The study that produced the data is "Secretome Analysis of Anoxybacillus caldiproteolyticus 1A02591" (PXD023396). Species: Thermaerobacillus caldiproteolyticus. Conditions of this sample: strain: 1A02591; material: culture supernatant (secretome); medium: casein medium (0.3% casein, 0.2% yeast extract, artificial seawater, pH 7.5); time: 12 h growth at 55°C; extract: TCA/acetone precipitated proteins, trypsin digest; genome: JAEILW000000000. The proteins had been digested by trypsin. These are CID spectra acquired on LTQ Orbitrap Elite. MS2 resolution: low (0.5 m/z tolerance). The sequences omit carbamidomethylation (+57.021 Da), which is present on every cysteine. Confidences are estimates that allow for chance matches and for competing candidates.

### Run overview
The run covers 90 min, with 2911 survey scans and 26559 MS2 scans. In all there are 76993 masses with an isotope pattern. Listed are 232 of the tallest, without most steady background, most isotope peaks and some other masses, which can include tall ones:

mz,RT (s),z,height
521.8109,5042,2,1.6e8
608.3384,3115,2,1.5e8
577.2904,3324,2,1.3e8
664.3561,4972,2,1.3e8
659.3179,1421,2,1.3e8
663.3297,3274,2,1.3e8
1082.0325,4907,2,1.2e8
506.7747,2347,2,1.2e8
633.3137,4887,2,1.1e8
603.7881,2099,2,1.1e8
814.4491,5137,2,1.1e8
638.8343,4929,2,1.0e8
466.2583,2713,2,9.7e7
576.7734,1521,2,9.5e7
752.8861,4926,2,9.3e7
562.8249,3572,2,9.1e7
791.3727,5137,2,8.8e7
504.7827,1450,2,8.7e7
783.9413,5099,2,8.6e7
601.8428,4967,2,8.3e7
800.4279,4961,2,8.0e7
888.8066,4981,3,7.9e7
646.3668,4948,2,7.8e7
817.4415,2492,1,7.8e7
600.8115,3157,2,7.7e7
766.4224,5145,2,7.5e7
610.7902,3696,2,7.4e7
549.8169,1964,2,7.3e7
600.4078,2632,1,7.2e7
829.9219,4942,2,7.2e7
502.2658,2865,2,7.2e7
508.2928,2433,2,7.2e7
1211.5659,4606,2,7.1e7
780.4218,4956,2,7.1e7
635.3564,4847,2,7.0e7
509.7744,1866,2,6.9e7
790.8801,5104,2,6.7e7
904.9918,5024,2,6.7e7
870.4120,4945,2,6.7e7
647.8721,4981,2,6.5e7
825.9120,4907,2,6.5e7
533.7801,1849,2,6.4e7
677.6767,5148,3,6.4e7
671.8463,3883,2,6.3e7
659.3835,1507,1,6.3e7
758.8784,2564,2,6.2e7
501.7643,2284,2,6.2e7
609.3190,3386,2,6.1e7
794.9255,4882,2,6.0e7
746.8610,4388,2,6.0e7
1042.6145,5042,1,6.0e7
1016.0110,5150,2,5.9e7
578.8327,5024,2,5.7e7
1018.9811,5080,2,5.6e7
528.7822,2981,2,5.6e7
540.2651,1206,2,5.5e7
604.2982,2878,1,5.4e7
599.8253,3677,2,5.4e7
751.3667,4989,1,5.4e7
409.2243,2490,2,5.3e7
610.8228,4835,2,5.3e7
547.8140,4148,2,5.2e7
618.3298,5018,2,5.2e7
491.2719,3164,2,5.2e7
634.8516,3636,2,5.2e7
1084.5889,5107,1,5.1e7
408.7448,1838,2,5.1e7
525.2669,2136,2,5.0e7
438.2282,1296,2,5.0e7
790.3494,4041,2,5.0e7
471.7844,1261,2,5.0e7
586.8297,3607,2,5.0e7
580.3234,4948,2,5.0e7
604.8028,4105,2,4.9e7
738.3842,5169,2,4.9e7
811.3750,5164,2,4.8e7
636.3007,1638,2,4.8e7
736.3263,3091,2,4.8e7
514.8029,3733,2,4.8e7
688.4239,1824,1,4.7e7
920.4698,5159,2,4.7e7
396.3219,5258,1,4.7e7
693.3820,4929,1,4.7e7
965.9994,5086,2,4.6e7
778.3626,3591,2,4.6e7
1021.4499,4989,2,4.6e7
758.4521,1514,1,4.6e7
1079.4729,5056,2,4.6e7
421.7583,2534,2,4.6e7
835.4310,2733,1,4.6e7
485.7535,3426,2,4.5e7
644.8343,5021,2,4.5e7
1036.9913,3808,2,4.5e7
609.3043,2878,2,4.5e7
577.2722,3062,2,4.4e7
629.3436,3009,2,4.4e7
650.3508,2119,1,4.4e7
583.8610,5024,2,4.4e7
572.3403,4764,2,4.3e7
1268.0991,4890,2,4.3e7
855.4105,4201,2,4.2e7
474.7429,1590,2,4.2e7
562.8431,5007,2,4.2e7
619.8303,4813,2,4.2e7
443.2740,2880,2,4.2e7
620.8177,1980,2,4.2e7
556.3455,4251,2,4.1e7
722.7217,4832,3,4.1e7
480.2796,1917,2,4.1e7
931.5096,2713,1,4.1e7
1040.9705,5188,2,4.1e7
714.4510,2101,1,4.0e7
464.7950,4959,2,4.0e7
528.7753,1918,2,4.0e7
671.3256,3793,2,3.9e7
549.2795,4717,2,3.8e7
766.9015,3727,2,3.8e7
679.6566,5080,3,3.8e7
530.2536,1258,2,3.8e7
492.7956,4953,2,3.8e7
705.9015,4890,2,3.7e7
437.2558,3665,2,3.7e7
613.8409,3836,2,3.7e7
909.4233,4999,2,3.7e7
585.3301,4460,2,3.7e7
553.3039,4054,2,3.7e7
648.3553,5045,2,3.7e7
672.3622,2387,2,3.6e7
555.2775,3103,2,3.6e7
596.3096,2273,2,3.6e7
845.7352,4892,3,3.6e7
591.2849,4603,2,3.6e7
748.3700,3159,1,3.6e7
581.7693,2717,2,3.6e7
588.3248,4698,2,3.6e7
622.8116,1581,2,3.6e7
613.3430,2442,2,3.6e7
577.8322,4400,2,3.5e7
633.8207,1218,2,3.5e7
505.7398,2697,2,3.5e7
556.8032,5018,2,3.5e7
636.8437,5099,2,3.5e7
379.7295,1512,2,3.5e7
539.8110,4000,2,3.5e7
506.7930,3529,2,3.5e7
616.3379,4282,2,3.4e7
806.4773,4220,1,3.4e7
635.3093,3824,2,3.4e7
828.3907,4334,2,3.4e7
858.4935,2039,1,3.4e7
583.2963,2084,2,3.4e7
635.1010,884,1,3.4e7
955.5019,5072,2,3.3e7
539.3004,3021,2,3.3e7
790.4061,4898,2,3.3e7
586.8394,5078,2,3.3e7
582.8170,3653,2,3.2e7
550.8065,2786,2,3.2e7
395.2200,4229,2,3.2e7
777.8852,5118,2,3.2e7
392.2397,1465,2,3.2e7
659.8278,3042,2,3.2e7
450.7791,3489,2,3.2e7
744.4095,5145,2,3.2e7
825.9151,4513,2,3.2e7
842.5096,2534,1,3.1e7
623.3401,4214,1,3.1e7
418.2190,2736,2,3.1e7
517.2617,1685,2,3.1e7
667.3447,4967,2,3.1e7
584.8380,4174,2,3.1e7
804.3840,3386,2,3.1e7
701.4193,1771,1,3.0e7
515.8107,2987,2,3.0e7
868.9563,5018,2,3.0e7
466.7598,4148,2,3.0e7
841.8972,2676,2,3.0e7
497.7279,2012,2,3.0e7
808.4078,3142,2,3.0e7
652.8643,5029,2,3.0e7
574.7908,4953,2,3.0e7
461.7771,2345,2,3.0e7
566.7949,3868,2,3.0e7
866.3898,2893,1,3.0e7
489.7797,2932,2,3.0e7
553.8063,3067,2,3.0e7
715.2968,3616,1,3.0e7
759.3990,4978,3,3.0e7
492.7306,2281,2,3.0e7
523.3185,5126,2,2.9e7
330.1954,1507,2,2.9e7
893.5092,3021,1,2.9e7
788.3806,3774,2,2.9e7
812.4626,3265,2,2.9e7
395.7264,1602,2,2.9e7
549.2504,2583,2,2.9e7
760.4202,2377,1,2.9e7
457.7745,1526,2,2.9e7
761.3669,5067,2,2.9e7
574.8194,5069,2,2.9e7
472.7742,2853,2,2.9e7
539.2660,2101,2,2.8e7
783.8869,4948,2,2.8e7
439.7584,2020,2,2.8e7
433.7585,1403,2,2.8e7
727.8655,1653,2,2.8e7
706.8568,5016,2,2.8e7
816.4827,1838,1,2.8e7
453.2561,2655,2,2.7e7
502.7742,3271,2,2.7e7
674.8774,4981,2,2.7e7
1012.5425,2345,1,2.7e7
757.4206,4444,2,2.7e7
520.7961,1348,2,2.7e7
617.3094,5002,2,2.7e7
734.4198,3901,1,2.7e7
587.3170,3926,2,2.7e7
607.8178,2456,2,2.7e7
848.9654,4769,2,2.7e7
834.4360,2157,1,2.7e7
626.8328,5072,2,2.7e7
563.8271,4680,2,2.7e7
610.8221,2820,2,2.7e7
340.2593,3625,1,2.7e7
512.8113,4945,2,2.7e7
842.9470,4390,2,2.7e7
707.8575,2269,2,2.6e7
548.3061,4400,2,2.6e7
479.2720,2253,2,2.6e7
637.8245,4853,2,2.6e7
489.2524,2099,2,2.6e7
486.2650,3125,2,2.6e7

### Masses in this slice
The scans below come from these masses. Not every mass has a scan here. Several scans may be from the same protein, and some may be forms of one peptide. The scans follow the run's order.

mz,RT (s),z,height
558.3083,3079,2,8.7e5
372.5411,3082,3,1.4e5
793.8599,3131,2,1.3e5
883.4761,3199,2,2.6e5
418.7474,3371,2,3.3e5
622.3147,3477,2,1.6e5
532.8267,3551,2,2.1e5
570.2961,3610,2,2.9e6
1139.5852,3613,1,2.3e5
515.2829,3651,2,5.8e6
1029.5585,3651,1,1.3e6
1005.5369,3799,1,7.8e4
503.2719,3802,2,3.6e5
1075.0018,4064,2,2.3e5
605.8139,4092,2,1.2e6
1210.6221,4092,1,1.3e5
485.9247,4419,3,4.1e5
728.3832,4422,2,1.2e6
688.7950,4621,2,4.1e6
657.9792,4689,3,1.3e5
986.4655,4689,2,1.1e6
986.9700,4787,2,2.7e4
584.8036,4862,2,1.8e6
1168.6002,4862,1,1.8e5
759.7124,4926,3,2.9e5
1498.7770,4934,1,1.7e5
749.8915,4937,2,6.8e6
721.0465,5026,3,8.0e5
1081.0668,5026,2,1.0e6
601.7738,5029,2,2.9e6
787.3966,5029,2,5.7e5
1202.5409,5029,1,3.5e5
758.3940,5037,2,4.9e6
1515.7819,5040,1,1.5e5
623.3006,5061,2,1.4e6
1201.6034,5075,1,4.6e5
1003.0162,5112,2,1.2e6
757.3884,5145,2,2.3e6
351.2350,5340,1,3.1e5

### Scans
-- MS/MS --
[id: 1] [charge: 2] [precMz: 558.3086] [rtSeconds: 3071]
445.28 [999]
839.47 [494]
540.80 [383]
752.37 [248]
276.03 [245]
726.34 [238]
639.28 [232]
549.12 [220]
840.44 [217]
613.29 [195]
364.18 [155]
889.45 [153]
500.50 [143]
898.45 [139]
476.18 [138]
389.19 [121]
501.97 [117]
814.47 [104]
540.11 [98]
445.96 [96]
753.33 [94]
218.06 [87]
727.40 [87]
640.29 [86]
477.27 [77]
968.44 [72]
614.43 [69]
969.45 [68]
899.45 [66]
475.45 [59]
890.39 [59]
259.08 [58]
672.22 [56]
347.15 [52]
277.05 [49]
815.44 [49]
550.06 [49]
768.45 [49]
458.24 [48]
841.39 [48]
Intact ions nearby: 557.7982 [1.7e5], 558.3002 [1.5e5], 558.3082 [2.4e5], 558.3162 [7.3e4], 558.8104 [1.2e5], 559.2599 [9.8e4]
Annotation: 218.06 -> y2, 347.15 -> y3, 476.18 -> y4, 639.28 -> y5, 752.37 -> y6, 889.45 -> y7, 445.28 -> y7²⁺, 501.97 -> y8²⁺, 364.18 -> b3, 477.27 -> b4, 898.45 -> b7, 969.45 -> b8, 458.24 -> y4-H2O, 549.12 -> precursor-H2O²⁺, 753.33 -> y6+i, 890.39 -> y7+i, 899.45 -> b7+i
Best hit: LLHLYEEAK, 0.99
From: 5-methyltetrahydropteroyltriglutamate--homocysteine methyltransferase (metE, A0A7V9Z791, Thermaerobacillus caldiproteolyticus)

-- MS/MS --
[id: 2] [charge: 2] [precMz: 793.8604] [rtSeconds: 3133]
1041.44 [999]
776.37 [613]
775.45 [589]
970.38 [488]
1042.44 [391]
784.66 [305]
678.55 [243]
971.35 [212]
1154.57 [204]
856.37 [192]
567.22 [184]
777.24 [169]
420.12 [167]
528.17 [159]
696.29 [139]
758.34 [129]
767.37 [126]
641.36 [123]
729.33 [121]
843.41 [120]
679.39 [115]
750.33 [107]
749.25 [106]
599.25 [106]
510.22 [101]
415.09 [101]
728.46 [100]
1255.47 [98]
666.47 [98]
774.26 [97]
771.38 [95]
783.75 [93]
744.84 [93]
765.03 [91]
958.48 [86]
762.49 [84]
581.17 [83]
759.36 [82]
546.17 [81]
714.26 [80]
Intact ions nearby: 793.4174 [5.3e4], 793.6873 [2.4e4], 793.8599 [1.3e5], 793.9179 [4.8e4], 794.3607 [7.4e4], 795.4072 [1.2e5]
Annotation: 420.12 -> y4, 567.22 -> y5, 696.29 -> y6, 856.37 -> y7, 970.38 -> y8, 1041.44 -> y9, 1154.57 -> y10, 1255.47 -> y11, 546.17 -> b5, 415.09 -> b4-H2O, 528.17 -> b5-H2O, 599.25 -> b6-H2O, 714.26 -> b7-NH3, 784.66 -> precursor-H2O²⁺, 971.35 -> y8+i, 1042.44 -> y9+i
Best hit: TETTIANCEFSTGR, 0.99
From: 5'-methylthioadenosine/S-adenosylhomocysteine nucleosidase (mtnN, A0A7V9Z3W8, Thermaerobacillus caldiproteolyticus)

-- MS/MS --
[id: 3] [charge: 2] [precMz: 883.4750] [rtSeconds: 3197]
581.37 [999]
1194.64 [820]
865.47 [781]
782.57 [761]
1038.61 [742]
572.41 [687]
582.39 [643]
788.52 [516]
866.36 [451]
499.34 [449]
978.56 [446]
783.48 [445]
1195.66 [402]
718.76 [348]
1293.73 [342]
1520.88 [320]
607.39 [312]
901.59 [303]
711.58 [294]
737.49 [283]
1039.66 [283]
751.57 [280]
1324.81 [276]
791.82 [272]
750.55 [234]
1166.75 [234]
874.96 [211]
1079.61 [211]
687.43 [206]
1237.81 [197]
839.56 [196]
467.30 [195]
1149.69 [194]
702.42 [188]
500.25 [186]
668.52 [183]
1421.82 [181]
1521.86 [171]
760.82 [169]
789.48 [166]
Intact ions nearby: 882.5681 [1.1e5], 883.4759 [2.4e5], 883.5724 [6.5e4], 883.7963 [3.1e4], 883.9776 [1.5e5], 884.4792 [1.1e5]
Annotation: 572.41 -> y5, 687.43 -> y6, 788.52 -> y7, 901.59 -> y8, 1038.61 -> y9, 1166.75 -> y10, 1237.81 -> y11, 1324.81 -> y12, 865.47 -> b8, 978.56 -> b9, 1079.61 -> b10, 1194.64 -> b11, 1293.73 -> b12, 1421.82 -> b13, 1520.88 -> b14, 1149.69 -> y10-NH3, 711.58 -> b13²⁺ or b7-NH3, 789.48 -> y7+i, 866.36 -> b8+i, 1039.66 -> y9+i, 1195.66 -> b11+i, 1521.86 -> b14+i
Best hit: IAEQSAQHLTDVQVVK, 0.99
From: 5'-methylthioadenosine/S-adenosylhomocysteine nucleosidase (mtnN, A0A7V9Z3W8, Thermaerobacillus caldiproteolyticus)

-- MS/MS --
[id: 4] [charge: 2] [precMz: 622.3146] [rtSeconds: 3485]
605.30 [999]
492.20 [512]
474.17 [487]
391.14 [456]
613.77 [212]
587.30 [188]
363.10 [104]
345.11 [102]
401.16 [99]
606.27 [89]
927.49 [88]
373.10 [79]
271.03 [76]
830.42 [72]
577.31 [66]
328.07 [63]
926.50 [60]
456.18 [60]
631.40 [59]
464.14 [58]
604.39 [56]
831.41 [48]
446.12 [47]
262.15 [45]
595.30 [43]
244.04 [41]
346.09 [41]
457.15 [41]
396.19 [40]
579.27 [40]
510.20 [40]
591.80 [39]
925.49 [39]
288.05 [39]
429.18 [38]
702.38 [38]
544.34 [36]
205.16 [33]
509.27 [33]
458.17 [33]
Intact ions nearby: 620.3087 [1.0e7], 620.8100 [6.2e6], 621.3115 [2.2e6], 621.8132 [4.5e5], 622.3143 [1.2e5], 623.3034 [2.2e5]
Annotation: no assignments
Best hit: no peptide assigned

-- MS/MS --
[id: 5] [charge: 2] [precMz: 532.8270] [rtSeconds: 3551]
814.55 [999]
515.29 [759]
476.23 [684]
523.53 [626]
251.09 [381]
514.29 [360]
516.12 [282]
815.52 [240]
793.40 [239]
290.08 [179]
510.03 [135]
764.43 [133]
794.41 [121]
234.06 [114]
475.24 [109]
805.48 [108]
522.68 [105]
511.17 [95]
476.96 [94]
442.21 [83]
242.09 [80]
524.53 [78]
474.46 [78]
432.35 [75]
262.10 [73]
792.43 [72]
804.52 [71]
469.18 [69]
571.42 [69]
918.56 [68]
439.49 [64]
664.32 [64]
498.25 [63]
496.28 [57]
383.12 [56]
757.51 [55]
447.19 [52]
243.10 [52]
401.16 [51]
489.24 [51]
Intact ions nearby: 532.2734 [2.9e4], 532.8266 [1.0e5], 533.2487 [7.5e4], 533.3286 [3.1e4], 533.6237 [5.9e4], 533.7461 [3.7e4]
Annotation: 571.42 -> y5, 757.51 -> y7, 814.55 -> y8, 251.09 -> b2, 805.48 -> b8, 918.56 -> b9, 242.09 -> y2-H2O, 290.08 -> b3-H2O, 664.32 -> a7, 476.23 -> y9²⁺ or b5-H2O, 523.53 -> precursor-H2O²⁺, 815.52 -> y8+i
Best hit: IHGADVVLLK, 0.99
From: 5'-methylthioadenosine/S-adenosylhomocysteine nucleosidase (mtnN, A0A7V9Z3W8, Thermaerobacillus caldiproteolyticus)

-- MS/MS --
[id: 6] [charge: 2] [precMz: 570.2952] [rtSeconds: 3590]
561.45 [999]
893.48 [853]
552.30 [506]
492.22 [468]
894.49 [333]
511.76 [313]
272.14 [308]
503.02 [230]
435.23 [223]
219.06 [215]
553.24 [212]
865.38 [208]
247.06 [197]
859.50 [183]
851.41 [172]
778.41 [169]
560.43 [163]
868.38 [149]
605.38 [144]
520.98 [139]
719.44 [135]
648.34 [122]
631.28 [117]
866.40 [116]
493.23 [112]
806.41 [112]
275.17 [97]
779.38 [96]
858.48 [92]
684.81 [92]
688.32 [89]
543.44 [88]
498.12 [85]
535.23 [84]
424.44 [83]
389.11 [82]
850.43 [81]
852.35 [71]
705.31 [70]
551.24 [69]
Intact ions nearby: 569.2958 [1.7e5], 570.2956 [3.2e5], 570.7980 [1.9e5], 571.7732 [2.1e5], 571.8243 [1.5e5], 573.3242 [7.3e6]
Annotation: 272.14 -> y2, 435.23 -> y3, 492.22 -> y4, 605.38 -> y5, 719.44 -> y6, 806.41 -> y7, 893.48 -> y8, 520.98 -> y9²⁺, 247.06 -> b2, 535.23 -> b5, 648.34 -> b6, 705.31 -> b7, 868.38 -> b8, 511.76 -> y9-H2O²⁺, 631.28 -> b6-NH3, 688.32 -> b7-NH3, 850.43 -> b8-H2O, 851.41 -> b8-NH3, 219.06 -> a2, 561.45 -> precursor-H2O²⁺, 493.23 -> y4+i, 852.35 -> b8-NH3+i, 894.49 -> y8+i
Best hit: VFSSNLGYPR, 0.99
From: 5-methyltetrahydropteroyltriglutamate--homocysteine methyltransferase (metE, A0A7V9Z791, Thermaerobacillus caldiproteolyticus)

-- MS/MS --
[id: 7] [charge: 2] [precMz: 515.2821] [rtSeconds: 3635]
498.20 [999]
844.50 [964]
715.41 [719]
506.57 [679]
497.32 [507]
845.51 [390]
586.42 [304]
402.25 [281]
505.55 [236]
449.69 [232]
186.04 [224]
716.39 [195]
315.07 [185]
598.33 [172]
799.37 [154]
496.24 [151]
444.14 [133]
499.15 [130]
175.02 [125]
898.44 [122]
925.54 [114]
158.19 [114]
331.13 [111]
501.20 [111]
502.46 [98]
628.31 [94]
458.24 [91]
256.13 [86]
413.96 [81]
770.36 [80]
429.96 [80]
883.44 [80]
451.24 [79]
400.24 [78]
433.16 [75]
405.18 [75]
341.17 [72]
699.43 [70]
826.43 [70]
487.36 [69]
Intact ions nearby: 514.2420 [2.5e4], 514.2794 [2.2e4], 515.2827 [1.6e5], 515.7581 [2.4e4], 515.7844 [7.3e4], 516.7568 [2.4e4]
Annotation: 331.13 -> y3, 402.25 -> y4, 586.42 -> y6, 715.41 -> y7, 844.50 -> y8, 458.24 -> y9²⁺, 186.04 -> b2, 315.07 -> b3, 444.14 -> b4, 628.31 -> b6, 699.43 -> b7, 770.36 -> b8, 883.44 -> b9, 826.43 -> y8-H2O, 898.44 -> y9-NH3, 498.20 -> b5-NH3, 506.57 -> precursor-H2O²⁺, 499.15 -> b5-NH3+i, 716.39 -> y7+i, 845.51 -> y8+i
Best hit: NAEEAIAALK, 0.99
From: 5-methyltetrahydropteroyltriglutamate--homocysteine methyltransferase (metE, A0A7V9Z791, Thermaerobacillus caldiproteolyticus)

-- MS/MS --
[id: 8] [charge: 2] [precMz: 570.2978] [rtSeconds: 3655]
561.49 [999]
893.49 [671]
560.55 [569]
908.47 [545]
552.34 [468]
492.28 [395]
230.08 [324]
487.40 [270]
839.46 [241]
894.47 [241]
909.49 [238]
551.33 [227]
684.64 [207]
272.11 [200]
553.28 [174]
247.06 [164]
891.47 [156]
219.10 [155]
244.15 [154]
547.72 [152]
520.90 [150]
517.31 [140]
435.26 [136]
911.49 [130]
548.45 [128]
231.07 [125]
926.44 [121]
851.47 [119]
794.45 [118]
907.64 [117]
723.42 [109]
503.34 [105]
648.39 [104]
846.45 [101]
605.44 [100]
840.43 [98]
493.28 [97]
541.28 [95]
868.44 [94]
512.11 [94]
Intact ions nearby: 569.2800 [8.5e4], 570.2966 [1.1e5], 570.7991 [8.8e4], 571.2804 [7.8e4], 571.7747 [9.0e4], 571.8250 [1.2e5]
The same precursor as scan 6. Shared peaks include scan 6's b6, b8, y2, y3, y4, y5, y8 and y9²⁺.
Annotation: 272.11 -> y2, 435.26 -> y3, 492.28 -> y4, 605.44 -> y5, 893.49 -> y8, 520.90 -> y9²⁺, 247.06 -> b2, 648.39 -> b6, 868.44 -> b8, 517.31 -> b5-H2O, 851.47 -> b8-NH3, 219.10 -> a2, 561.49 -> precursor-H2O²⁺, 493.28 -> y4+i, 894.47 -> y8+i
Best hit: VFSSNLGYPR, 0.99
From: 5-methyltetrahydropteroyltriglutamate--homocysteine methyltransferase (metE, A0A7V9Z791, Thermaerobacillus caldiproteolyticus)

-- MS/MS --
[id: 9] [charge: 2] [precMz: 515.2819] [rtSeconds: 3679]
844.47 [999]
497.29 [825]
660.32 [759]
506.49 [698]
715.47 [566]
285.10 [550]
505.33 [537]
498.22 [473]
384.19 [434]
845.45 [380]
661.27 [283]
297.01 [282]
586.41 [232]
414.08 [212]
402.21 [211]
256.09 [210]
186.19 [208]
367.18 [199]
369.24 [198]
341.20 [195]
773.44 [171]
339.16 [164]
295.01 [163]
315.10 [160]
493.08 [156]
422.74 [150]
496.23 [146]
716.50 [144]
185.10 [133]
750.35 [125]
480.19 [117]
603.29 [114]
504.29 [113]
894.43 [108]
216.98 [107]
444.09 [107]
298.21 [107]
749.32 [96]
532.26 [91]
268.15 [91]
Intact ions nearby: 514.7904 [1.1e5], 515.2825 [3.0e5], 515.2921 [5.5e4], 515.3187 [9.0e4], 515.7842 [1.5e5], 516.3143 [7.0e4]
The same precursor as scan 7. Shared peaks include scan 7's b2, b3, b4, y4, y6, y7 and y8.
Annotation: 402.21 -> y4, 586.41 -> y6, 715.47 -> y7, 844.47 -> y8, 422.74 -> y8²⁺, 186.19 -> b2, 315.10 -> b3, 444.09 -> b4, 384.19 -> y4-H2O, 506.49 -> precursor-H2O²⁺, 716.50 -> y7+i, 845.45 -> y8+i
Best hit: NAEEAIAALK, 0.90
From: 5-methyltetrahydropteroyltriglutamate--homocysteine methyltransferase (metE, A0A7V9Z791, Thermaerobacillus caldiproteolyticus)

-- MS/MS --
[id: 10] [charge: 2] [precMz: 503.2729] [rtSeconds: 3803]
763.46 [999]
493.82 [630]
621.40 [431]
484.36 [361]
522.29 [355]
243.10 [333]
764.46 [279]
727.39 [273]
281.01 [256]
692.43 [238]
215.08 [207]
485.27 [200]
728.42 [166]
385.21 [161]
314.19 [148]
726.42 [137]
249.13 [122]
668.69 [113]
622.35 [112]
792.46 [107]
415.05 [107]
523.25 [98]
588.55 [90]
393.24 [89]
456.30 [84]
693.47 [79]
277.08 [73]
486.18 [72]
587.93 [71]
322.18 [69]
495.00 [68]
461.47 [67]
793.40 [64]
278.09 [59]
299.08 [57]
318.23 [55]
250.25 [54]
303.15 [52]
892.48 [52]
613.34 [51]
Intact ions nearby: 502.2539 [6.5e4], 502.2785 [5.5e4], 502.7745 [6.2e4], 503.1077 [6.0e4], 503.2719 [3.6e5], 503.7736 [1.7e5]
Annotation: 322.18 -> y2, 393.24 -> y3, 522.29 -> y4, 621.40 -> y5, 692.43 -> y6, 763.46 -> y7, 892.48 -> y8, 243.10 -> b2, 314.19 -> b3, 385.21 -> b4, 484.36 -> b5, 613.34 -> b6, 215.08 -> a2, 456.30 -> a5, 493.82 -> precursor-H2O²⁺, 523.25 -> y4+i, 622.35 -> y5+i, 693.47 -> y6+i, 764.46 -> y7+i
Best hit: LEAAVEAFR, 0.99
From: 5-methyltetrahydropteroyltriglutamate--homocysteine methyltransferase (metE, A0A7V9Z791, Thermaerobacillus caldiproteolyticus)

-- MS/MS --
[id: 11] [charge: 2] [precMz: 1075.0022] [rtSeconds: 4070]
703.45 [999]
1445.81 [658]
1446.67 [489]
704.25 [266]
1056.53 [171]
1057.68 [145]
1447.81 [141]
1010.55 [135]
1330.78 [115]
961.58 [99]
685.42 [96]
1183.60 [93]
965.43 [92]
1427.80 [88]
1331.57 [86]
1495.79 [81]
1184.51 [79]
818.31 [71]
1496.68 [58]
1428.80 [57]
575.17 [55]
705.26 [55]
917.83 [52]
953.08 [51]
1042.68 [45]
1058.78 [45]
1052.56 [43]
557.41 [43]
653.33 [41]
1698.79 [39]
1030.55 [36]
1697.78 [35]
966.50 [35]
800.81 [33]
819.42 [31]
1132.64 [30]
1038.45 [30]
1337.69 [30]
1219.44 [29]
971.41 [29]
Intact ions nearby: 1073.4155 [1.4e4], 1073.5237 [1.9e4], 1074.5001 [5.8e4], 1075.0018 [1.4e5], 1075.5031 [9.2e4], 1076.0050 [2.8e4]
Annotation: no assignments
Best hit: no peptide assigned

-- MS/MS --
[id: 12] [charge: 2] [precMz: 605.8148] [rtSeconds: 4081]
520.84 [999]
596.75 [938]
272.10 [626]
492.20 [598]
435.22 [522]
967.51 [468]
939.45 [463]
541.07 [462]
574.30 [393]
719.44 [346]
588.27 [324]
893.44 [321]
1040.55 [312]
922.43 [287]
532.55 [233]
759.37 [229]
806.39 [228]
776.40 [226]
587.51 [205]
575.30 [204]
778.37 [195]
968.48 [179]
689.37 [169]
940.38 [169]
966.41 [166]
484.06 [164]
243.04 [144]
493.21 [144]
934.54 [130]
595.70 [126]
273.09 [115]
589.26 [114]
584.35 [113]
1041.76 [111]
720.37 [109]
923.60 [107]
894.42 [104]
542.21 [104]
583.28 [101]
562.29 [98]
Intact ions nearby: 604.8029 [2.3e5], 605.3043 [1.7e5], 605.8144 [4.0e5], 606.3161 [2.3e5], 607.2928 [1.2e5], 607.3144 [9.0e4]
Relative to scan 8, the neutral mass is about 71.03 Da heavier. Shared peaks include scan 8's y2, y3, y8 and y9²⁺. Moved by the same mass: that scan's b8 to 939.45 (b9 here).
Annotation: 272.10 -> y2, 435.22 -> y3, 719.44 -> y6, 806.39 -> y7, 893.44 -> y8, 1040.55 -> y9, 520.84 -> y9²⁺, 776.40 -> b8, 939.45 -> b9, 759.37 -> b8-NH3, 922.43 -> b9-NH3, 492.20 -> y4 or b5, 588.27 -> b6-H2O or y5-NH3, 596.75 -> precursor-H2O²⁺, 720.37 -> y6+i, 894.42 -> y8+i, 923.60 -> b9-NH3+i, 940.38 -> b9+i
Best hit: AVFSSNLGYPR, 0.99
From: 5-methyltetrahydropteroyltriglutamate--homocysteine methyltransferase (metE, A0A7V9Z791, Thermaerobacillus caldiproteolyticus)

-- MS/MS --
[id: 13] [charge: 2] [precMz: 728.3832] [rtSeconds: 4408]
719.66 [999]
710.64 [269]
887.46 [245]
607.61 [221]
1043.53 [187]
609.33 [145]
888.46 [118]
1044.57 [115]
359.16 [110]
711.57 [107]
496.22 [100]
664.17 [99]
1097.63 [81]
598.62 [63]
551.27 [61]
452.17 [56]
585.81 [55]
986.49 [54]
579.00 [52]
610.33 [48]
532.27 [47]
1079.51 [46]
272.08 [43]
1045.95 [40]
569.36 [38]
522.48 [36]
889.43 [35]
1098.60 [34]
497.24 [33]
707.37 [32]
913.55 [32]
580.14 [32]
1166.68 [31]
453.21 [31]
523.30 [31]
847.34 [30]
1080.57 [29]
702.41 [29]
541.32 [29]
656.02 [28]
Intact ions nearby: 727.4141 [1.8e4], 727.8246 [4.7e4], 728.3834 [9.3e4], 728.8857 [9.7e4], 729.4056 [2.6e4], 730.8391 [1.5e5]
Annotation: 359.16 -> y3, 496.22 -> y4, 609.33 -> y5, 887.46 -> y7, 986.49 -> y8, 1043.53 -> y9, 522.48 -> y9²⁺, 579.00 -> y10²⁺, 607.61 -> y11²⁺, 664.17 -> y12²⁺, 569.36 -> b6, 847.34 -> b8, 1097.63 -> b10, 707.37 -> y6-NH3, 452.17 -> b5-H2O, 551.27 -> b6-H2O, 1079.51 -> b10-H2O, 1166.68 -> b11-H2O, 541.32 -> a6, 719.66 -> precursor-H2O²⁺, 497.24 -> y4+i, 610.33 -> y5+i, 888.46 -> y7+i, 1044.57 -> y9+i, 1098.60 -> b10+i
Best hit: EIGLGVYDIHSPR, 0.99
From: 5-methyltetrahydropteroyltriglutamate--homocysteine methyltransferase (metE, A0A7V9Z791, Thermaerobacillus caldiproteolyticus)

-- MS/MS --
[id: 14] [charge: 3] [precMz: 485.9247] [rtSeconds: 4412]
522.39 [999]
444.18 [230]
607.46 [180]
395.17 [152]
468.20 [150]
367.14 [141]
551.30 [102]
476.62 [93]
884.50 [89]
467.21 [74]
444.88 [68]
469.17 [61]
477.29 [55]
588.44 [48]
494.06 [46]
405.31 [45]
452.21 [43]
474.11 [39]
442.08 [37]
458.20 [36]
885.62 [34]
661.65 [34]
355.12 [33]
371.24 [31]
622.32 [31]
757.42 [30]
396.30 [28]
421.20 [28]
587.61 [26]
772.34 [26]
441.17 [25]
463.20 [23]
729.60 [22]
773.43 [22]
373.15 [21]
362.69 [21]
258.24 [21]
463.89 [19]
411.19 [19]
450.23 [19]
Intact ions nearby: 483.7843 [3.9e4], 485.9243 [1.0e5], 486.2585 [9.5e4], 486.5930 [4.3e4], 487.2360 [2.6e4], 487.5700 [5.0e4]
Annotation: 362.69 -> y6²⁺, 444.18 -> y7²⁺, 522.39 -> y9²⁺, 607.46 -> y11²⁺, 367.14 -> b7²⁺, 395.17 -> b4-H2O, 452.21 -> b5-H2O, 551.30 -> b6-H2O, 396.30 -> b4-H2O+i
Best hit: EIGLGVYDIHSPR, 0.90
From: 5-methyltetrahydropteroyltriglutamate--homocysteine methyltransferase (metE, A0A7V9Z791, Thermaerobacillus caldiproteolyticus)

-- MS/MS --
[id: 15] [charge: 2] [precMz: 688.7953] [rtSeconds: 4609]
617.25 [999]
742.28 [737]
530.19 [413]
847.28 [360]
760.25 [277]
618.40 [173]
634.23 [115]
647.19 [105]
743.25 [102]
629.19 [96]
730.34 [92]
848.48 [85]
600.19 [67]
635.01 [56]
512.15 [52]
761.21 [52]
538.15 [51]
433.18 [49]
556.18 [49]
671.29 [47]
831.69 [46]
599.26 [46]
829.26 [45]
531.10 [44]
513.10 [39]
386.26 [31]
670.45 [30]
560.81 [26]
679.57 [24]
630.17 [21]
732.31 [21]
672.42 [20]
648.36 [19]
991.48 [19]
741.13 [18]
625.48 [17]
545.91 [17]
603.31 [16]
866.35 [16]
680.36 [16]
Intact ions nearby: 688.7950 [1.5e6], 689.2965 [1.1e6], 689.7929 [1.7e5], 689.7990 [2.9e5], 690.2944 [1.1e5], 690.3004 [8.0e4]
Annotation: no assignments
Best hit: not identified

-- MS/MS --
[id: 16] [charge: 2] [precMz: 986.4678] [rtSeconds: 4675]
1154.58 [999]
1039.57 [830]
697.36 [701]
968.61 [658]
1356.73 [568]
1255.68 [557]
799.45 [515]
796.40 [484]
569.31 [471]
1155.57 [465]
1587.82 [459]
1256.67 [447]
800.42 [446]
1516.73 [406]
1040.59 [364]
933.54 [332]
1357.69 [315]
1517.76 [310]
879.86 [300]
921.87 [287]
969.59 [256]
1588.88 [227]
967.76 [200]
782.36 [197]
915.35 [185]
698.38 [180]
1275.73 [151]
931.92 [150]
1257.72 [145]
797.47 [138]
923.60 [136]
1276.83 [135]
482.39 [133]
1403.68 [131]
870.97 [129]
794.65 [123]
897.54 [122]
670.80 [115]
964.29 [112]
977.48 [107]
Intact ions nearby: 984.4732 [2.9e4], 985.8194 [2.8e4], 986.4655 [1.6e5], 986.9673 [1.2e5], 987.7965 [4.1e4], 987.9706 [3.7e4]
Annotation: 482.39 -> y4, 569.31 -> y5, 697.36 -> y6, 796.40 -> y7, 1039.57 -> y9, 1154.58 -> y10, 1255.68 -> y11, 1356.73 -> y12, 1516.73 -> y13, 1587.82 -> y14, 794.65 -> y14²⁺, 879.86 -> y16²⁺, 933.54 -> b9, 1275.73 -> b12, 1403.68 -> b13, 977.48 -> precursor-H2O²⁺, 698.38 -> y6+i, 797.47 -> y7+i, 1040.59 -> y9+i, 1155.57 -> y10+i, 1256.67 -> y11+i, 1276.83 -> b12+i, 1357.69 -> y12+i, 1517.76 -> y13+i, 1588.88 -> y14+i
Best hit: LTGIACTTN[Deamidated]GWVQSYGSR, 0.99
From: 5-methyltetrahydropteroyltriglutamate--homocysteine methyltransferase (metE, A0A7V9Z791, Thermaerobacillus caldiproteolyticus)

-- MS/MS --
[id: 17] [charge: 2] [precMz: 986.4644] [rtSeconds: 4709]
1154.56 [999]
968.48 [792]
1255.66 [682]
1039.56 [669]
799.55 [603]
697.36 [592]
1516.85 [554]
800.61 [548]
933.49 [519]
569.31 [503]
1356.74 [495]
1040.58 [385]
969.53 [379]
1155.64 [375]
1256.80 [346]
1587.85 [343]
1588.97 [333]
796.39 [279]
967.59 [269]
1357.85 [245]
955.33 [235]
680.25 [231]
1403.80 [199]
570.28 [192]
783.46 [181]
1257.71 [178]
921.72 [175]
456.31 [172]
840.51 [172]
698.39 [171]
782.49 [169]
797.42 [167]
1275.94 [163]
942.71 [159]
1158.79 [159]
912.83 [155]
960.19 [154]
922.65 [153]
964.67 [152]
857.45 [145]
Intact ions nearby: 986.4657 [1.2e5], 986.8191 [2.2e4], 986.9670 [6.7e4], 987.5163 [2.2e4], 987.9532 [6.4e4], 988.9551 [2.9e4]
The same precursor as scan 16. Recurring here: that scan's y6, y7, y9, y10, y11, y12, y13 and y14.
Annotation: 569.31 -> y5, 697.36 -> y6, 796.39 -> y7, 1039.56 -> y9, 1154.56 -> y10, 1255.66 -> y11, 1356.74 -> y12, 1516.85 -> y13, 1587.85 -> y14, 456.31 -> b5, 933.49 -> b9, 1403.80 -> b13, 570.28 -> y5+i, 698.39 -> y6+i, 797.42 -> y7+i, 1040.58 -> y9+i, 1155.64 -> y10+i, 1256.80 -> y11+i, 1357.85 -> y12+i, 1588.97 -> y14+i
Best hit: LTGIACTTN[Deamidated]GWVQSYGSR, 0.99
From: 5-methyltetrahydropteroyltriglutamate--homocysteine methyltransferase (metE, A0A7V9Z791, Thermaerobacillus caldiproteolyticus)

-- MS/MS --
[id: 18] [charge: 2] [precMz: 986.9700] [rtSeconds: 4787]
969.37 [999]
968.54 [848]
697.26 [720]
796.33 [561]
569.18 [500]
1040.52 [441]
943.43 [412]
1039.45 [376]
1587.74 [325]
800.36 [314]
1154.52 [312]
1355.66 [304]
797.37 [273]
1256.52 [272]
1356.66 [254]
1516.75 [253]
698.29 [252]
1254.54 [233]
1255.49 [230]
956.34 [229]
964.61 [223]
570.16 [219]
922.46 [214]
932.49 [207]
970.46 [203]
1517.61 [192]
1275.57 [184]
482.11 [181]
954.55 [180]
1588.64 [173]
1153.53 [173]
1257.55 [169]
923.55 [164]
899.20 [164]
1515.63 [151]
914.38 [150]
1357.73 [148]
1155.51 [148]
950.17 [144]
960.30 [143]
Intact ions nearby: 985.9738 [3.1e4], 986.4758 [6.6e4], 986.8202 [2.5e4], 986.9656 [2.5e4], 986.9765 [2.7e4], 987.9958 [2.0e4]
Annotation: 482.11 -> y4, 569.18 -> y5, 697.26 -> y6, 796.33 -> y7, 1039.45 -> y9, 1154.52 -> y10, 1255.49 -> y11, 1516.75 -> y13, 1587.74 -> y14, 1275.57 -> b12, 800.36 -> b8-H2O, 570.16 -> y5+i, 698.29 -> y6+i, 797.37 -> y7+i, 1155.51 -> y10+i, 1517.61 -> y13+i, 1588.64 -> y14+i
Best hit: LTGIACTTN[Deamidated]GWVQSYGSR with an M+1 precursor, 0.85 or something else, 0.15
From: 5-methyltetrahydropteroyltriglutamate--homocysteine methyltransferase (metE, A0A7V9Z791, Thermaerobacillus caldiproteolyticus)

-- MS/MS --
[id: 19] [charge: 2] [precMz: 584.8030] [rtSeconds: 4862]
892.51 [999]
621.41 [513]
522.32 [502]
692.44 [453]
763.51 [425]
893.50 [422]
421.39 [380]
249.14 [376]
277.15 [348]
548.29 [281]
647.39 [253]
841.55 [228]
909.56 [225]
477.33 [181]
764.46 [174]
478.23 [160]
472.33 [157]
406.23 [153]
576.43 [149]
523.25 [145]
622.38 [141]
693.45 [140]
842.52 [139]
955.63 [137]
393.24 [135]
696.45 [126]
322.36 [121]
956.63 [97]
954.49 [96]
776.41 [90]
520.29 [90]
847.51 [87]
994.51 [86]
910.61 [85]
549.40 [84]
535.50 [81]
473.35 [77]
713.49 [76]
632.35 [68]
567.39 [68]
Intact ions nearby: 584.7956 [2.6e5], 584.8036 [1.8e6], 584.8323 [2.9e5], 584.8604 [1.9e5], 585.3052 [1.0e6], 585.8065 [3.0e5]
Against scan 10, the neutral mass is about 163.06 Da heavier. The peaks in common include that scan's y2, y3, y4, y5, y6, y7 and y8. Shifted by that mass: that scan's b2 to 406.23 (b3 here), b3 to 477.33 (b4 here), b4 to 548.29 (b5 here), b5 to 647.39 (b6 here), b6 to 776.41 (b7 here).
Annotation: 322.36 -> y2, 393.24 -> y3, 522.32 -> y4, 621.41 -> y5, 692.44 -> y6, 763.51 -> y7, 892.51 -> y8, 277.15 -> b2, 406.23 -> b3, 477.33 -> b4, 548.29 -> b5, 647.39 -> b6, 776.41 -> b7, 847.51 -> b8, 994.51 -> b9, 249.14 -> a2, 520.29 -> a5, 523.25 -> y4+i, 549.40 -> b5+i, 622.38 -> y5+i, 693.45 -> y6+i, 764.46 -> y7+i, 893.50 -> y8+i
Best hit: YLEAAVEAFR, 0.99
From: 5-methyltetrahydropteroyltriglutamate--homocysteine methyltransferase (metE, A0A7V9Z791, Thermaerobacillus caldiproteolyticus)

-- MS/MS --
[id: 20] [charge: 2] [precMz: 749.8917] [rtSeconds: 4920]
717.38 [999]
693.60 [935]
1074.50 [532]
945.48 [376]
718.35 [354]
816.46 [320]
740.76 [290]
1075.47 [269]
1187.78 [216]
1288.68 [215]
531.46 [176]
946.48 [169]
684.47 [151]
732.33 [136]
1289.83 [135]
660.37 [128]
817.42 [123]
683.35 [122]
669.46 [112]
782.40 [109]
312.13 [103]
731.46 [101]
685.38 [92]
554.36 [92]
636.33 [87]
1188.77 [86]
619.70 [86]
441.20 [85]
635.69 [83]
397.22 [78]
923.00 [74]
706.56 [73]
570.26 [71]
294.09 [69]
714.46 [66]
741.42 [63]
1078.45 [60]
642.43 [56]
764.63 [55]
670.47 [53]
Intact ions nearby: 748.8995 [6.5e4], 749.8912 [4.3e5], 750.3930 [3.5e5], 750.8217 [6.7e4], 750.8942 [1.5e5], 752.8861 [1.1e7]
Annotation: 531.46 -> y4, 660.37 -> y5, 717.38 -> y6, 816.46 -> y7, 945.48 -> y8, 1074.50 -> y9, 1187.78 -> y10, 1288.68 -> y11, 693.60 -> y12²⁺, 312.13 -> b3, 554.36 -> b5, 683.35 -> b6, 782.40 -> b7, 642.43 -> y5-H2O, 684.47 -> y12-H2O²⁺, 294.09 -> b3-H2O, 764.63 -> b7-H2O, 397.22 -> a4, 740.76 -> precursor-H2O²⁺, 718.35 -> y6+i, 817.42 -> y7+i, 946.48 -> y8+i, 1075.47 -> y9+i, 1188.77 -> y10+i, 1289.83 -> y11+i
Best hit: IPTIEEVGENIER, 0.99
From: 5-methyltetrahydropteroyltriglutamate--homocysteine methyltransferase (metE, A0A7V9Z791, Thermaerobacillus caldiproteolyticus)

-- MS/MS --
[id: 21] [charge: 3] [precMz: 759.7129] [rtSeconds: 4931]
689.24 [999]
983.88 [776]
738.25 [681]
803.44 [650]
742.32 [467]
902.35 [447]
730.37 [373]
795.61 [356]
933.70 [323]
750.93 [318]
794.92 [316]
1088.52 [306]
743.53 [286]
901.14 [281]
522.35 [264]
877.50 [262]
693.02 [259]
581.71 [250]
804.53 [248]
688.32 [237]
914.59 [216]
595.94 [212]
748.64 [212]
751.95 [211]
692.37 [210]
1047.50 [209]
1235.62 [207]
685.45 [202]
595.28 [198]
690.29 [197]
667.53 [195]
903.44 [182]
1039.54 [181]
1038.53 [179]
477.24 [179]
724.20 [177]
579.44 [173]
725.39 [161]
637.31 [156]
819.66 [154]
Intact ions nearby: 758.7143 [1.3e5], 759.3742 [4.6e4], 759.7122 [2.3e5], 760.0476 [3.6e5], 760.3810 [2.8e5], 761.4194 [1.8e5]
Annotation: 477.24 -> y4, 689.24 -> y6, 803.44 -> y7, 902.35 -> y8, 1088.52 -> y9, 1235.62 -> y10, 750.93 -> y12²⁺, 819.66 -> y13²⁺, 933.70 -> y15²⁺, 1047.50 -> y17²⁺, 914.59 -> b8, 595.28 -> b10²⁺, 688.32 -> b11²⁺, 738.25 -> b12²⁺, 794.92 -> b13²⁺, 901.14 -> b15²⁺, 690.29 -> y6+i, 804.53 -> y7+i, 903.44 -> y8+i
Best hit: ALQVLDHHQFWVNPDCGLK, 0.99
From: 5-methyltetrahydropteroyltriglutamate--homocysteine methyltransferase (metE, A0A7V9Z791, Thermaerobacillus caldiproteolyticus)

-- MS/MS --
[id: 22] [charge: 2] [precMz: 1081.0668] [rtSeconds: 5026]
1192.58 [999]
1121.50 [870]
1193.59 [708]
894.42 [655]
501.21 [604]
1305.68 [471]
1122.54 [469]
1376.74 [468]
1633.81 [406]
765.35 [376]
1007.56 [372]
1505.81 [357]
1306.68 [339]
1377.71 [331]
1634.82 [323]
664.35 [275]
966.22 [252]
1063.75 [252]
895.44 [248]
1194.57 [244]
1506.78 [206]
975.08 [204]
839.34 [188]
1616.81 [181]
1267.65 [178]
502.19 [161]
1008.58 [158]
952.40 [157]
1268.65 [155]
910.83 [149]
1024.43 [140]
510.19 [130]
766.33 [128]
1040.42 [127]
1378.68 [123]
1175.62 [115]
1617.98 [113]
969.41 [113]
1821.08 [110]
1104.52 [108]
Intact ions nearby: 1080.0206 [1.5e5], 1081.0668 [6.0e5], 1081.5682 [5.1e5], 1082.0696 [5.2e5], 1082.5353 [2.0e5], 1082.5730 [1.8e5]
Annotation: 501.21 -> y4, 664.35 -> y5, 765.35 -> y6, 894.42 -> y7, 1007.56 -> y8, 1121.50 -> y9, 1192.58 -> y10, 1305.68 -> y11, 1376.74 -> y12, 1505.81 -> y13, 1633.81 -> y14, 910.83 -> y16²⁺, 1024.43 -> y18²⁺, 969.41 -> b9, 1040.42 -> b10, 1267.65 -> b12, 1104.52 -> y9-NH3, 1175.62 -> y10-NH3, 1616.81 -> y14-NH3, 510.19 -> b5-H2O, 839.34 -> b8-NH3, 952.40 -> b9-NH3, 502.19 -> y4+i, 766.33 -> y6+i, 895.44 -> y7+i, 1008.58 -> y8+i, 1122.54 -> y9+i, 1193.59 -> y10+i, 1268.65 -> b12+i, 1306.68 -> y11+i, 1377.71 -> y12+i, 1506.78 -> y13+i, 1617.98 -> y14-NH3+i, 1634.82 -> y14+i
Best hit: NVQSVQEALANIETYPTKR, 0.99
From: 5-methyltetrahydropteroyltriglutamate--homocysteine methyltransferase (metE, A0A7V9Z791, Thermaerobacillus caldiproteolyticus)

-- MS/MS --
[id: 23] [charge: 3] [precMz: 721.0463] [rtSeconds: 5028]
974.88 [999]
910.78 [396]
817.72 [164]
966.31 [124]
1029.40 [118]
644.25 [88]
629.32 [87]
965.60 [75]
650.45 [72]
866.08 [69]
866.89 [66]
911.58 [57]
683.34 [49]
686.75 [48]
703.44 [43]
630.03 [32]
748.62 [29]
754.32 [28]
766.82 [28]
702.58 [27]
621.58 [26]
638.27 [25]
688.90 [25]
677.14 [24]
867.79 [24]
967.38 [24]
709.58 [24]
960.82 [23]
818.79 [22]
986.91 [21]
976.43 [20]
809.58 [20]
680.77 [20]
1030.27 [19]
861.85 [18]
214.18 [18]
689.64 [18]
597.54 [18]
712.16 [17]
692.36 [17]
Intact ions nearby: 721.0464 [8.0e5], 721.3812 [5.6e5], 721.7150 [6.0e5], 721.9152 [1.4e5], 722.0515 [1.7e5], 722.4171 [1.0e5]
Annotation: 688.90 -> y12²⁺, 817.72 -> y14²⁺, 910.78 -> y16²⁺, 974.88 -> y17²⁺, 214.18 -> b2, 965.60 -> y17-H2O²⁺, 966.31 -> y17-NH3²⁺, 638.27 -> b6-H2O, 644.25 -> y17-H2O³⁺ or y11-H2O²⁺
Best hit: NVQSVQEALANIETYPTKR, 0.90
From: 5-methyltetrahydropteroyltriglutamate--homocysteine methyltransferase (metE, A0A7V9Z791, Thermaerobacillus caldiproteolyticus)

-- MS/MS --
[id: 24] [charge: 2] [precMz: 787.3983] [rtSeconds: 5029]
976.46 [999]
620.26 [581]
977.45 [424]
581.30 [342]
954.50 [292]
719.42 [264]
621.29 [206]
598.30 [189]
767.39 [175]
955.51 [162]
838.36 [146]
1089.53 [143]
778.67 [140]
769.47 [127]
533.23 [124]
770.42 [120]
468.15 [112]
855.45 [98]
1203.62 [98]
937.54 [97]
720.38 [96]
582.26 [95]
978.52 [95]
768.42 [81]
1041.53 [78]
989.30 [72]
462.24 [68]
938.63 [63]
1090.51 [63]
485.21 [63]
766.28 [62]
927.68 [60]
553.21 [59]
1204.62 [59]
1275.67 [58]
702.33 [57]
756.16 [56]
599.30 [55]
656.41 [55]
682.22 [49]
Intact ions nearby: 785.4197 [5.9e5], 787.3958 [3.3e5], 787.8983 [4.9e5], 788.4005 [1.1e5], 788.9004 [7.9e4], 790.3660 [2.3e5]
Annotation: 462.24 -> y4, 533.23 -> y5, 620.26 -> y6, 719.42 -> y7, 976.46 -> y9, 1089.53 -> y10, 1203.62 -> y11, 485.21 -> b5, 598.30 -> b6, 855.45 -> b8, 954.50 -> b9, 1041.53 -> b10, 468.15 -> b5-NH3, 581.30 -> b6-NH3, 766.28 -> b7-H2O, 767.39 -> b7-NH3, 838.36 -> b8-NH3, 937.54 -> b9-NH3, 778.67 -> precursor-H2O²⁺, 582.26 -> b6-NH3+i, 599.30 -> b6+i, 621.29 -> y6+i, 720.38 -> y7+i, 768.42 -> b7-NH3+i, 938.63 -> b9-NH3+i, 955.51 -> b9+i, 977.45 -> y9+i, 1090.51 -> y10+i, 1204.62 -> y11+i
Best hit: GIEANIWAVSADEAK, 0.99
From: PTS system cellobiose-specific IIB component (HNR31_003246, A0A7W0BZV4, Thermaerobacillus caldiproteolyticus)

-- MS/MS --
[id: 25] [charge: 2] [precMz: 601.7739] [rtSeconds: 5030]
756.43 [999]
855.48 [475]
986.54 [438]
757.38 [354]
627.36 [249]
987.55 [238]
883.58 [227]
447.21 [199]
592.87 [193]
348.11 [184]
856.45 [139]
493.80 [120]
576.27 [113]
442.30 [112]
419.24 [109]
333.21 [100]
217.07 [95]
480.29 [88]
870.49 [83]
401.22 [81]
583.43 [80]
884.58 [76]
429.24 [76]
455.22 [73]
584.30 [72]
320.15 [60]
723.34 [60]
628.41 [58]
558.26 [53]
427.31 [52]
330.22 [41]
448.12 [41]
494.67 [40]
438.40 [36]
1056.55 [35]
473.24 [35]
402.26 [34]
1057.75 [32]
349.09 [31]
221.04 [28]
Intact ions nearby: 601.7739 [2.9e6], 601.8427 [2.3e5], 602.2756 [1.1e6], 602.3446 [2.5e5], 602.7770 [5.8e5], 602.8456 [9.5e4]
Annotation: 333.21 -> y3, 480.29 -> y4, 627.36 -> y5, 756.43 -> y6, 855.48 -> y7, 986.54 -> y8, 493.80 -> y8²⁺, 217.07 -> b2, 348.11 -> b3, 447.21 -> b4, 576.27 -> b5, 723.34 -> b6, 870.49 -> b7, 1056.55 -> b9, 330.22 -> b3-H2O, 429.24 -> b4-H2O, 558.26 -> b5-H2O, 320.15 -> a3, 419.24 -> a4, 592.87 -> precursor-H2O²⁺, 448.12 -> b4+i, 628.41 -> y5+i, 757.38 -> y6+i, 856.45 -> y7+i, 987.55 -> y8+i
Best hit: TDMVEFFGEK, 0.99
From: 5-methyltetrahydropteroyltriglutamate--homocysteine methyltransferase (metE, A0A7V9Z791, Thermaerobacillus caldiproteolyticus)

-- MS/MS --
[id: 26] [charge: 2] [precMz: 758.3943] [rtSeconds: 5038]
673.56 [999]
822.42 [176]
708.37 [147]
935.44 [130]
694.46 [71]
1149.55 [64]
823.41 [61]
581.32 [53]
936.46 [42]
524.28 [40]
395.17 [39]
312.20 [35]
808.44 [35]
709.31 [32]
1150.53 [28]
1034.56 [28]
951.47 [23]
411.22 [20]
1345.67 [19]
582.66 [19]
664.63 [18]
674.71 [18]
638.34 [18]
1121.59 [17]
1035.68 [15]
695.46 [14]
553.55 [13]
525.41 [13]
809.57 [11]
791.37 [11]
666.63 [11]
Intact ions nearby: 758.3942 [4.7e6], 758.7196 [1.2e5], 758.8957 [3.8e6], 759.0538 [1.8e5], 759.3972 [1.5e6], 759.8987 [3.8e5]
Annotation: 395.17 -> y3, 708.37 -> y6, 822.42 -> y7, 935.44 -> y8, 1034.56 -> y9, 1149.55 -> y10, 673.56 -> y12²⁺, 581.32 -> b6, 694.46 -> b7, 808.44 -> b8, 1121.59 -> b11, 695.46 -> b7+i, 709.31 -> y6+i, 809.57 -> b8+i, 823.41 -> y7+i, 936.46 -> y8+i, 1035.68 -> y9+i, 1150.53 -> y10+i
Best hit: GIPVDVINPTDYGR, 0.99
From: PTS system cellobiose-specific IIB component (HNR31_003246, A0A7W0BZV4, Thermaerobacillus caldiproteolyticus)

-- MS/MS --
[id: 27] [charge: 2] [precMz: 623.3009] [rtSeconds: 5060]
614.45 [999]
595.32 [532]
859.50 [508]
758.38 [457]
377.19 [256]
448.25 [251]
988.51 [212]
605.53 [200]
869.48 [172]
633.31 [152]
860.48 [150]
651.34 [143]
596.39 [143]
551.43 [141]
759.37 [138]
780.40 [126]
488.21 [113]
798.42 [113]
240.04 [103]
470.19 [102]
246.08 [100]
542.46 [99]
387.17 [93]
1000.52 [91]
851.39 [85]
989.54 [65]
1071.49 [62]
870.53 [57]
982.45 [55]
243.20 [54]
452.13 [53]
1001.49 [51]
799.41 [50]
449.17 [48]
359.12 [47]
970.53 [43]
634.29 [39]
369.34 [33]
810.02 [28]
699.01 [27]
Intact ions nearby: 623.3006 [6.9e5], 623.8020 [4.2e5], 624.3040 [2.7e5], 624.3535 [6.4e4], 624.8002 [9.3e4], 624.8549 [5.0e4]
Annotation: 246.08 -> y2, 377.19 -> y3, 448.25 -> y4, 595.32 -> y5, 758.38 -> y6, 859.50 -> y7, 988.51 -> y8, 551.43 -> y9²⁺, 387.17 -> b4, 488.21 -> b5, 651.34 -> b6, 798.42 -> b7, 869.48 -> b8, 1000.52 -> b9, 1071.49 -> b10, 970.53 -> y8-H2O, 542.46 -> y9-H2O²⁺, 240.04 -> b3-H2O, 369.34 -> b4-H2O, 470.19 -> b5-H2O, 633.31 -> b6-H2O, 780.40 -> b7-H2O, 851.39 -> b8-H2O, 982.45 -> b9-H2O, 614.45 -> precursor-H2O²⁺, 449.17 -> y4+i, 596.39 -> y5+i, 634.29 -> b6-H2O+i, 759.37 -> y6+i, 799.41 -> b7+i, 860.48 -> y7+i, 870.53 -> b8+i, 989.54 -> y8+i, 1001.49 -> b9+i
Best hit: GSLETYFAMAR, 0.99
From: 5-methyltetrahydropteroyltriglutamate--homocysteine methyltransferase (metE, A0A7V9Z791, Thermaerobacillus caldiproteolyticus)

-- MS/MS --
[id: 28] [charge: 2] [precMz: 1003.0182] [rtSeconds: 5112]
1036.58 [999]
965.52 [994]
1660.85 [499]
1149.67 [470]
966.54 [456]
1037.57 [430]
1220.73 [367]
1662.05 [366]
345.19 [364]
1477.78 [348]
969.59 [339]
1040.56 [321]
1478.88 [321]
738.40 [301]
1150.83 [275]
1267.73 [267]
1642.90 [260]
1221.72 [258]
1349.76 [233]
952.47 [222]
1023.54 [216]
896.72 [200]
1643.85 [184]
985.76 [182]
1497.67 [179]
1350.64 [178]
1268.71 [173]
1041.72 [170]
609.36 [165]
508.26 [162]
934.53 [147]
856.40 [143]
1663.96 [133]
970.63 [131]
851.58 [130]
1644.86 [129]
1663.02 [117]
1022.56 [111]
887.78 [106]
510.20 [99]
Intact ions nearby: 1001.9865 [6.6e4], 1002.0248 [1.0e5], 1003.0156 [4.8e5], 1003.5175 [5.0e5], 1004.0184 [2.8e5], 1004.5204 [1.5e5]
Compared with scan 22, the neutral mass is about 156.10 Da lighter. The peaks in common include that scan's b9, b10 and b12. Shifted by that mass: scan 22's y4 to 345.19 (y3 here), y5 to 508.26 (y4 here), y6 to 609.36 (y5 here), y7 to 738.40 (y6 here), y8 to 851.58 (y7 here).
Annotation: 345.19 -> y3, 508.26 -> y4, 609.36 -> y5, 738.40 -> y6, 851.58 -> y7, 965.52 -> y8, 1036.58 -> y9, 1149.67 -> y10, 1220.73 -> y11, 1349.76 -> y12, 1477.78 -> y13, 1663.96 -> y15, 896.72 -> y16²⁺, 856.40 -> b8, 969.59 -> b9, 1040.56 -> b10, 1267.73 -> b12, 1497.67 -> b14, 1660.85 -> b15, 510.20 -> b5-H2O, 952.47 -> b9-NH3, 1022.56 -> b10-H2O, 1023.54 -> b10-NH3, 1642.90 -> b15-H2O, 966.54 -> y8+i, 970.63 -> b9+i, 1037.57 -> y9+i, 1041.72 -> b10+i, 1150.83 -> y10+i, 1221.72 -> y11+i, 1268.71 -> b12+i, 1350.64 -> y12+i, 1478.88 -> y13+i, 1662.05 -> b15+i
Best hit: NVQSVQEALANIETYPTK, 0.99
From: 5-methyltetrahydropteroyltriglutamate--homocysteine methyltransferase (metE, A0A7V9Z791, Thermaerobacillus caldiproteolyticus)

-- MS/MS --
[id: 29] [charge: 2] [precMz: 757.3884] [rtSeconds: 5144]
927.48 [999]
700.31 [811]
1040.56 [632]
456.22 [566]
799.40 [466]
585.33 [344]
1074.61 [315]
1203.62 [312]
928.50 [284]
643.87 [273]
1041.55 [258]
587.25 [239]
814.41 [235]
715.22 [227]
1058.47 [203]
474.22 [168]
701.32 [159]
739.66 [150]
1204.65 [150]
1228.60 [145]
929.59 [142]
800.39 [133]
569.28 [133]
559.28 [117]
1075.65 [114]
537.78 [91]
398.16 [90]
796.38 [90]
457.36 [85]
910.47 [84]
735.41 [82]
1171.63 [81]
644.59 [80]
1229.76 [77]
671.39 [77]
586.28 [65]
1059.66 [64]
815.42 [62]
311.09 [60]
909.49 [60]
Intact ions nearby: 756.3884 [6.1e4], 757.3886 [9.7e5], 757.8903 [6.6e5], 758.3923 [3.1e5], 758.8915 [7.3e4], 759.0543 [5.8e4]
Annotation: 585.33 -> y5, 700.31 -> y6, 799.40 -> y7, 927.48 -> y8, 1040.56 -> y9, 1171.63 -> y10, 1228.60 -> y11, 671.39 -> y12²⁺, 474.22 -> b5, 587.25 -> b6, 715.22 -> b7, 814.41 -> b8, 1058.47 -> b10, 909.49 -> y8-H2O, 910.47 -> y8-NH3, 569.28 -> b6-H2O, 796.38 -> b8-H2O, 559.28 -> a6, 456.22 -> y4 or b5-H2O, 701.32 -> y6+i, 800.39 -> y7+i, 815.42 -> b8+i, 928.50 -> y8+i, 1041.55 -> y9+i, 1059.66 -> b10+i, 1229.76 -> y11+i
Best hit: N[Deamidated]GIGMIQVDEPALR, 0.98
From: 5-methyltetrahydropteroyltriglutamate--homocysteine methyltransferase (metE, A0A7V9Z791, Thermaerobacillus caldiproteolyticus)

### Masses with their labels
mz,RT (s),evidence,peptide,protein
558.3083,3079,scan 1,LLHLYEEAK,metE
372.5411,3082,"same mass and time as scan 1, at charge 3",LLHLYEEAK,metE
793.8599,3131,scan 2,TETTIANCEFSTGR,mtnN
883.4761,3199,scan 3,IAEQSAQHLTDVQVVK,mtnN
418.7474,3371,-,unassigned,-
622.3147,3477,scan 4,unassigned,-
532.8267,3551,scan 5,IHGADVVLLK,mtnN
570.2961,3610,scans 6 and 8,VFSSNLGYPR,metE
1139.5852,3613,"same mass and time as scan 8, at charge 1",VFSSNLGYPR,metE
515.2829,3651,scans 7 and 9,NAEEAIAALK,metE
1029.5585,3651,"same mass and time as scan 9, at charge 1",NAEEAIAALK,metE
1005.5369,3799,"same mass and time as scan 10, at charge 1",LEAAVEAFR,metE
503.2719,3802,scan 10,LEAAVEAFR,metE
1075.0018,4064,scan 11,unassigned,-
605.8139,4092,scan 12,AVFSSNLGYPR,metE
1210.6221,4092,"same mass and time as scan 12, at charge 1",AVFSSNLGYPR,metE
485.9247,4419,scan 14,EIGLGVYDIHSPR,metE
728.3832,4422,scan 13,EIGLGVYDIHSPR,metE
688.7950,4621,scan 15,unassigned,-
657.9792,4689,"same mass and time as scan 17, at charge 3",LTGIACTTN[Deamidated]GWVQSYGSR,metE
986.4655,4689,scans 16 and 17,LTGIACTTN[Deamidated]GWVQSYGSR,metE
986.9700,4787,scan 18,LTGIACTTN[Deamidated]GWVQSYGSR with an M+1 precursor,metE
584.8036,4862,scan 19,YLEAAVEAFR,metE
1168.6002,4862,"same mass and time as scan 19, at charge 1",YLEAAVEAFR,metE
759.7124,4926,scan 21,ALQVLDHHQFWVNPDCGLK,metE
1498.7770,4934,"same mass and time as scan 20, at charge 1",IPTIEEVGENIER,metE
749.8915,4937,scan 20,IPTIEEVGENIER,metE
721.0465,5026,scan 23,NVQSVQEALANIETYPTKR,metE
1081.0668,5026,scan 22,NVQSVQEALANIETYPTKR,metE
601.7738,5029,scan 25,TDMVEFFGEK,metE
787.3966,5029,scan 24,GIEANIWAVSADEAK,PTS system cellobiose-specific IIB component (A0A7W0BZV4)
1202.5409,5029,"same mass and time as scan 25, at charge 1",TDMVEFFGEK,metE
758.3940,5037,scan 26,GIPVDVINPTDYGR,PTS system cellobiose-specific IIB component (A0A7W0BZV4)
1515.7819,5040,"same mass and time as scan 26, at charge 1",GIPVDVINPTDYGR,PTS system cellobiose-specific IIB component (A0A7W0BZV4)
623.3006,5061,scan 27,GSLETYFAMAR,metE
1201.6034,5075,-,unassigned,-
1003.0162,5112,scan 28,NVQSVQEALANIETYPTK,metE
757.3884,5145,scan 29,N[Deamidated]GIGMIQVDEPALR,metE
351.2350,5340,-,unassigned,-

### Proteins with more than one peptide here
- Scans 1, 6, 7, 8, 9, 10, 12, 13, 14, 16, 17, 18, 19, 20, 21, 22, 23, 25, 27, 28 and 29: 15 peptides of 5-methyltetrahydropteroyltriglutamate--homocysteine methyltransferase (metE, A0A7V9Z791, Thermaerobacillus caldiproteolyticus). These scans cover residues 2-12, 90-100, 137-145, 390-408, 489-516, 592-605, 618-627, 686-730 and 733-742 of its 762 residues.
- Scans 2, 3 and 5: 3 peptides of 5'-methylthioadenosine/S-adenosylhomocysteine nucleosidase (mtnN, A0A7V9Z3W8, Thermaerobacillus caldiproteolyticus). These scans cover residues 24-47 and 128-143 of its 232 residues.
- Scans 24 and 26: 2 peptides of PTS system cellobiose-specific IIB component (HNR31_003246, A0A7W0BZV4, Thermaerobacillus caldiproteolyticus). These scans cover residues 28-42 and 72-85 of its 100 residues.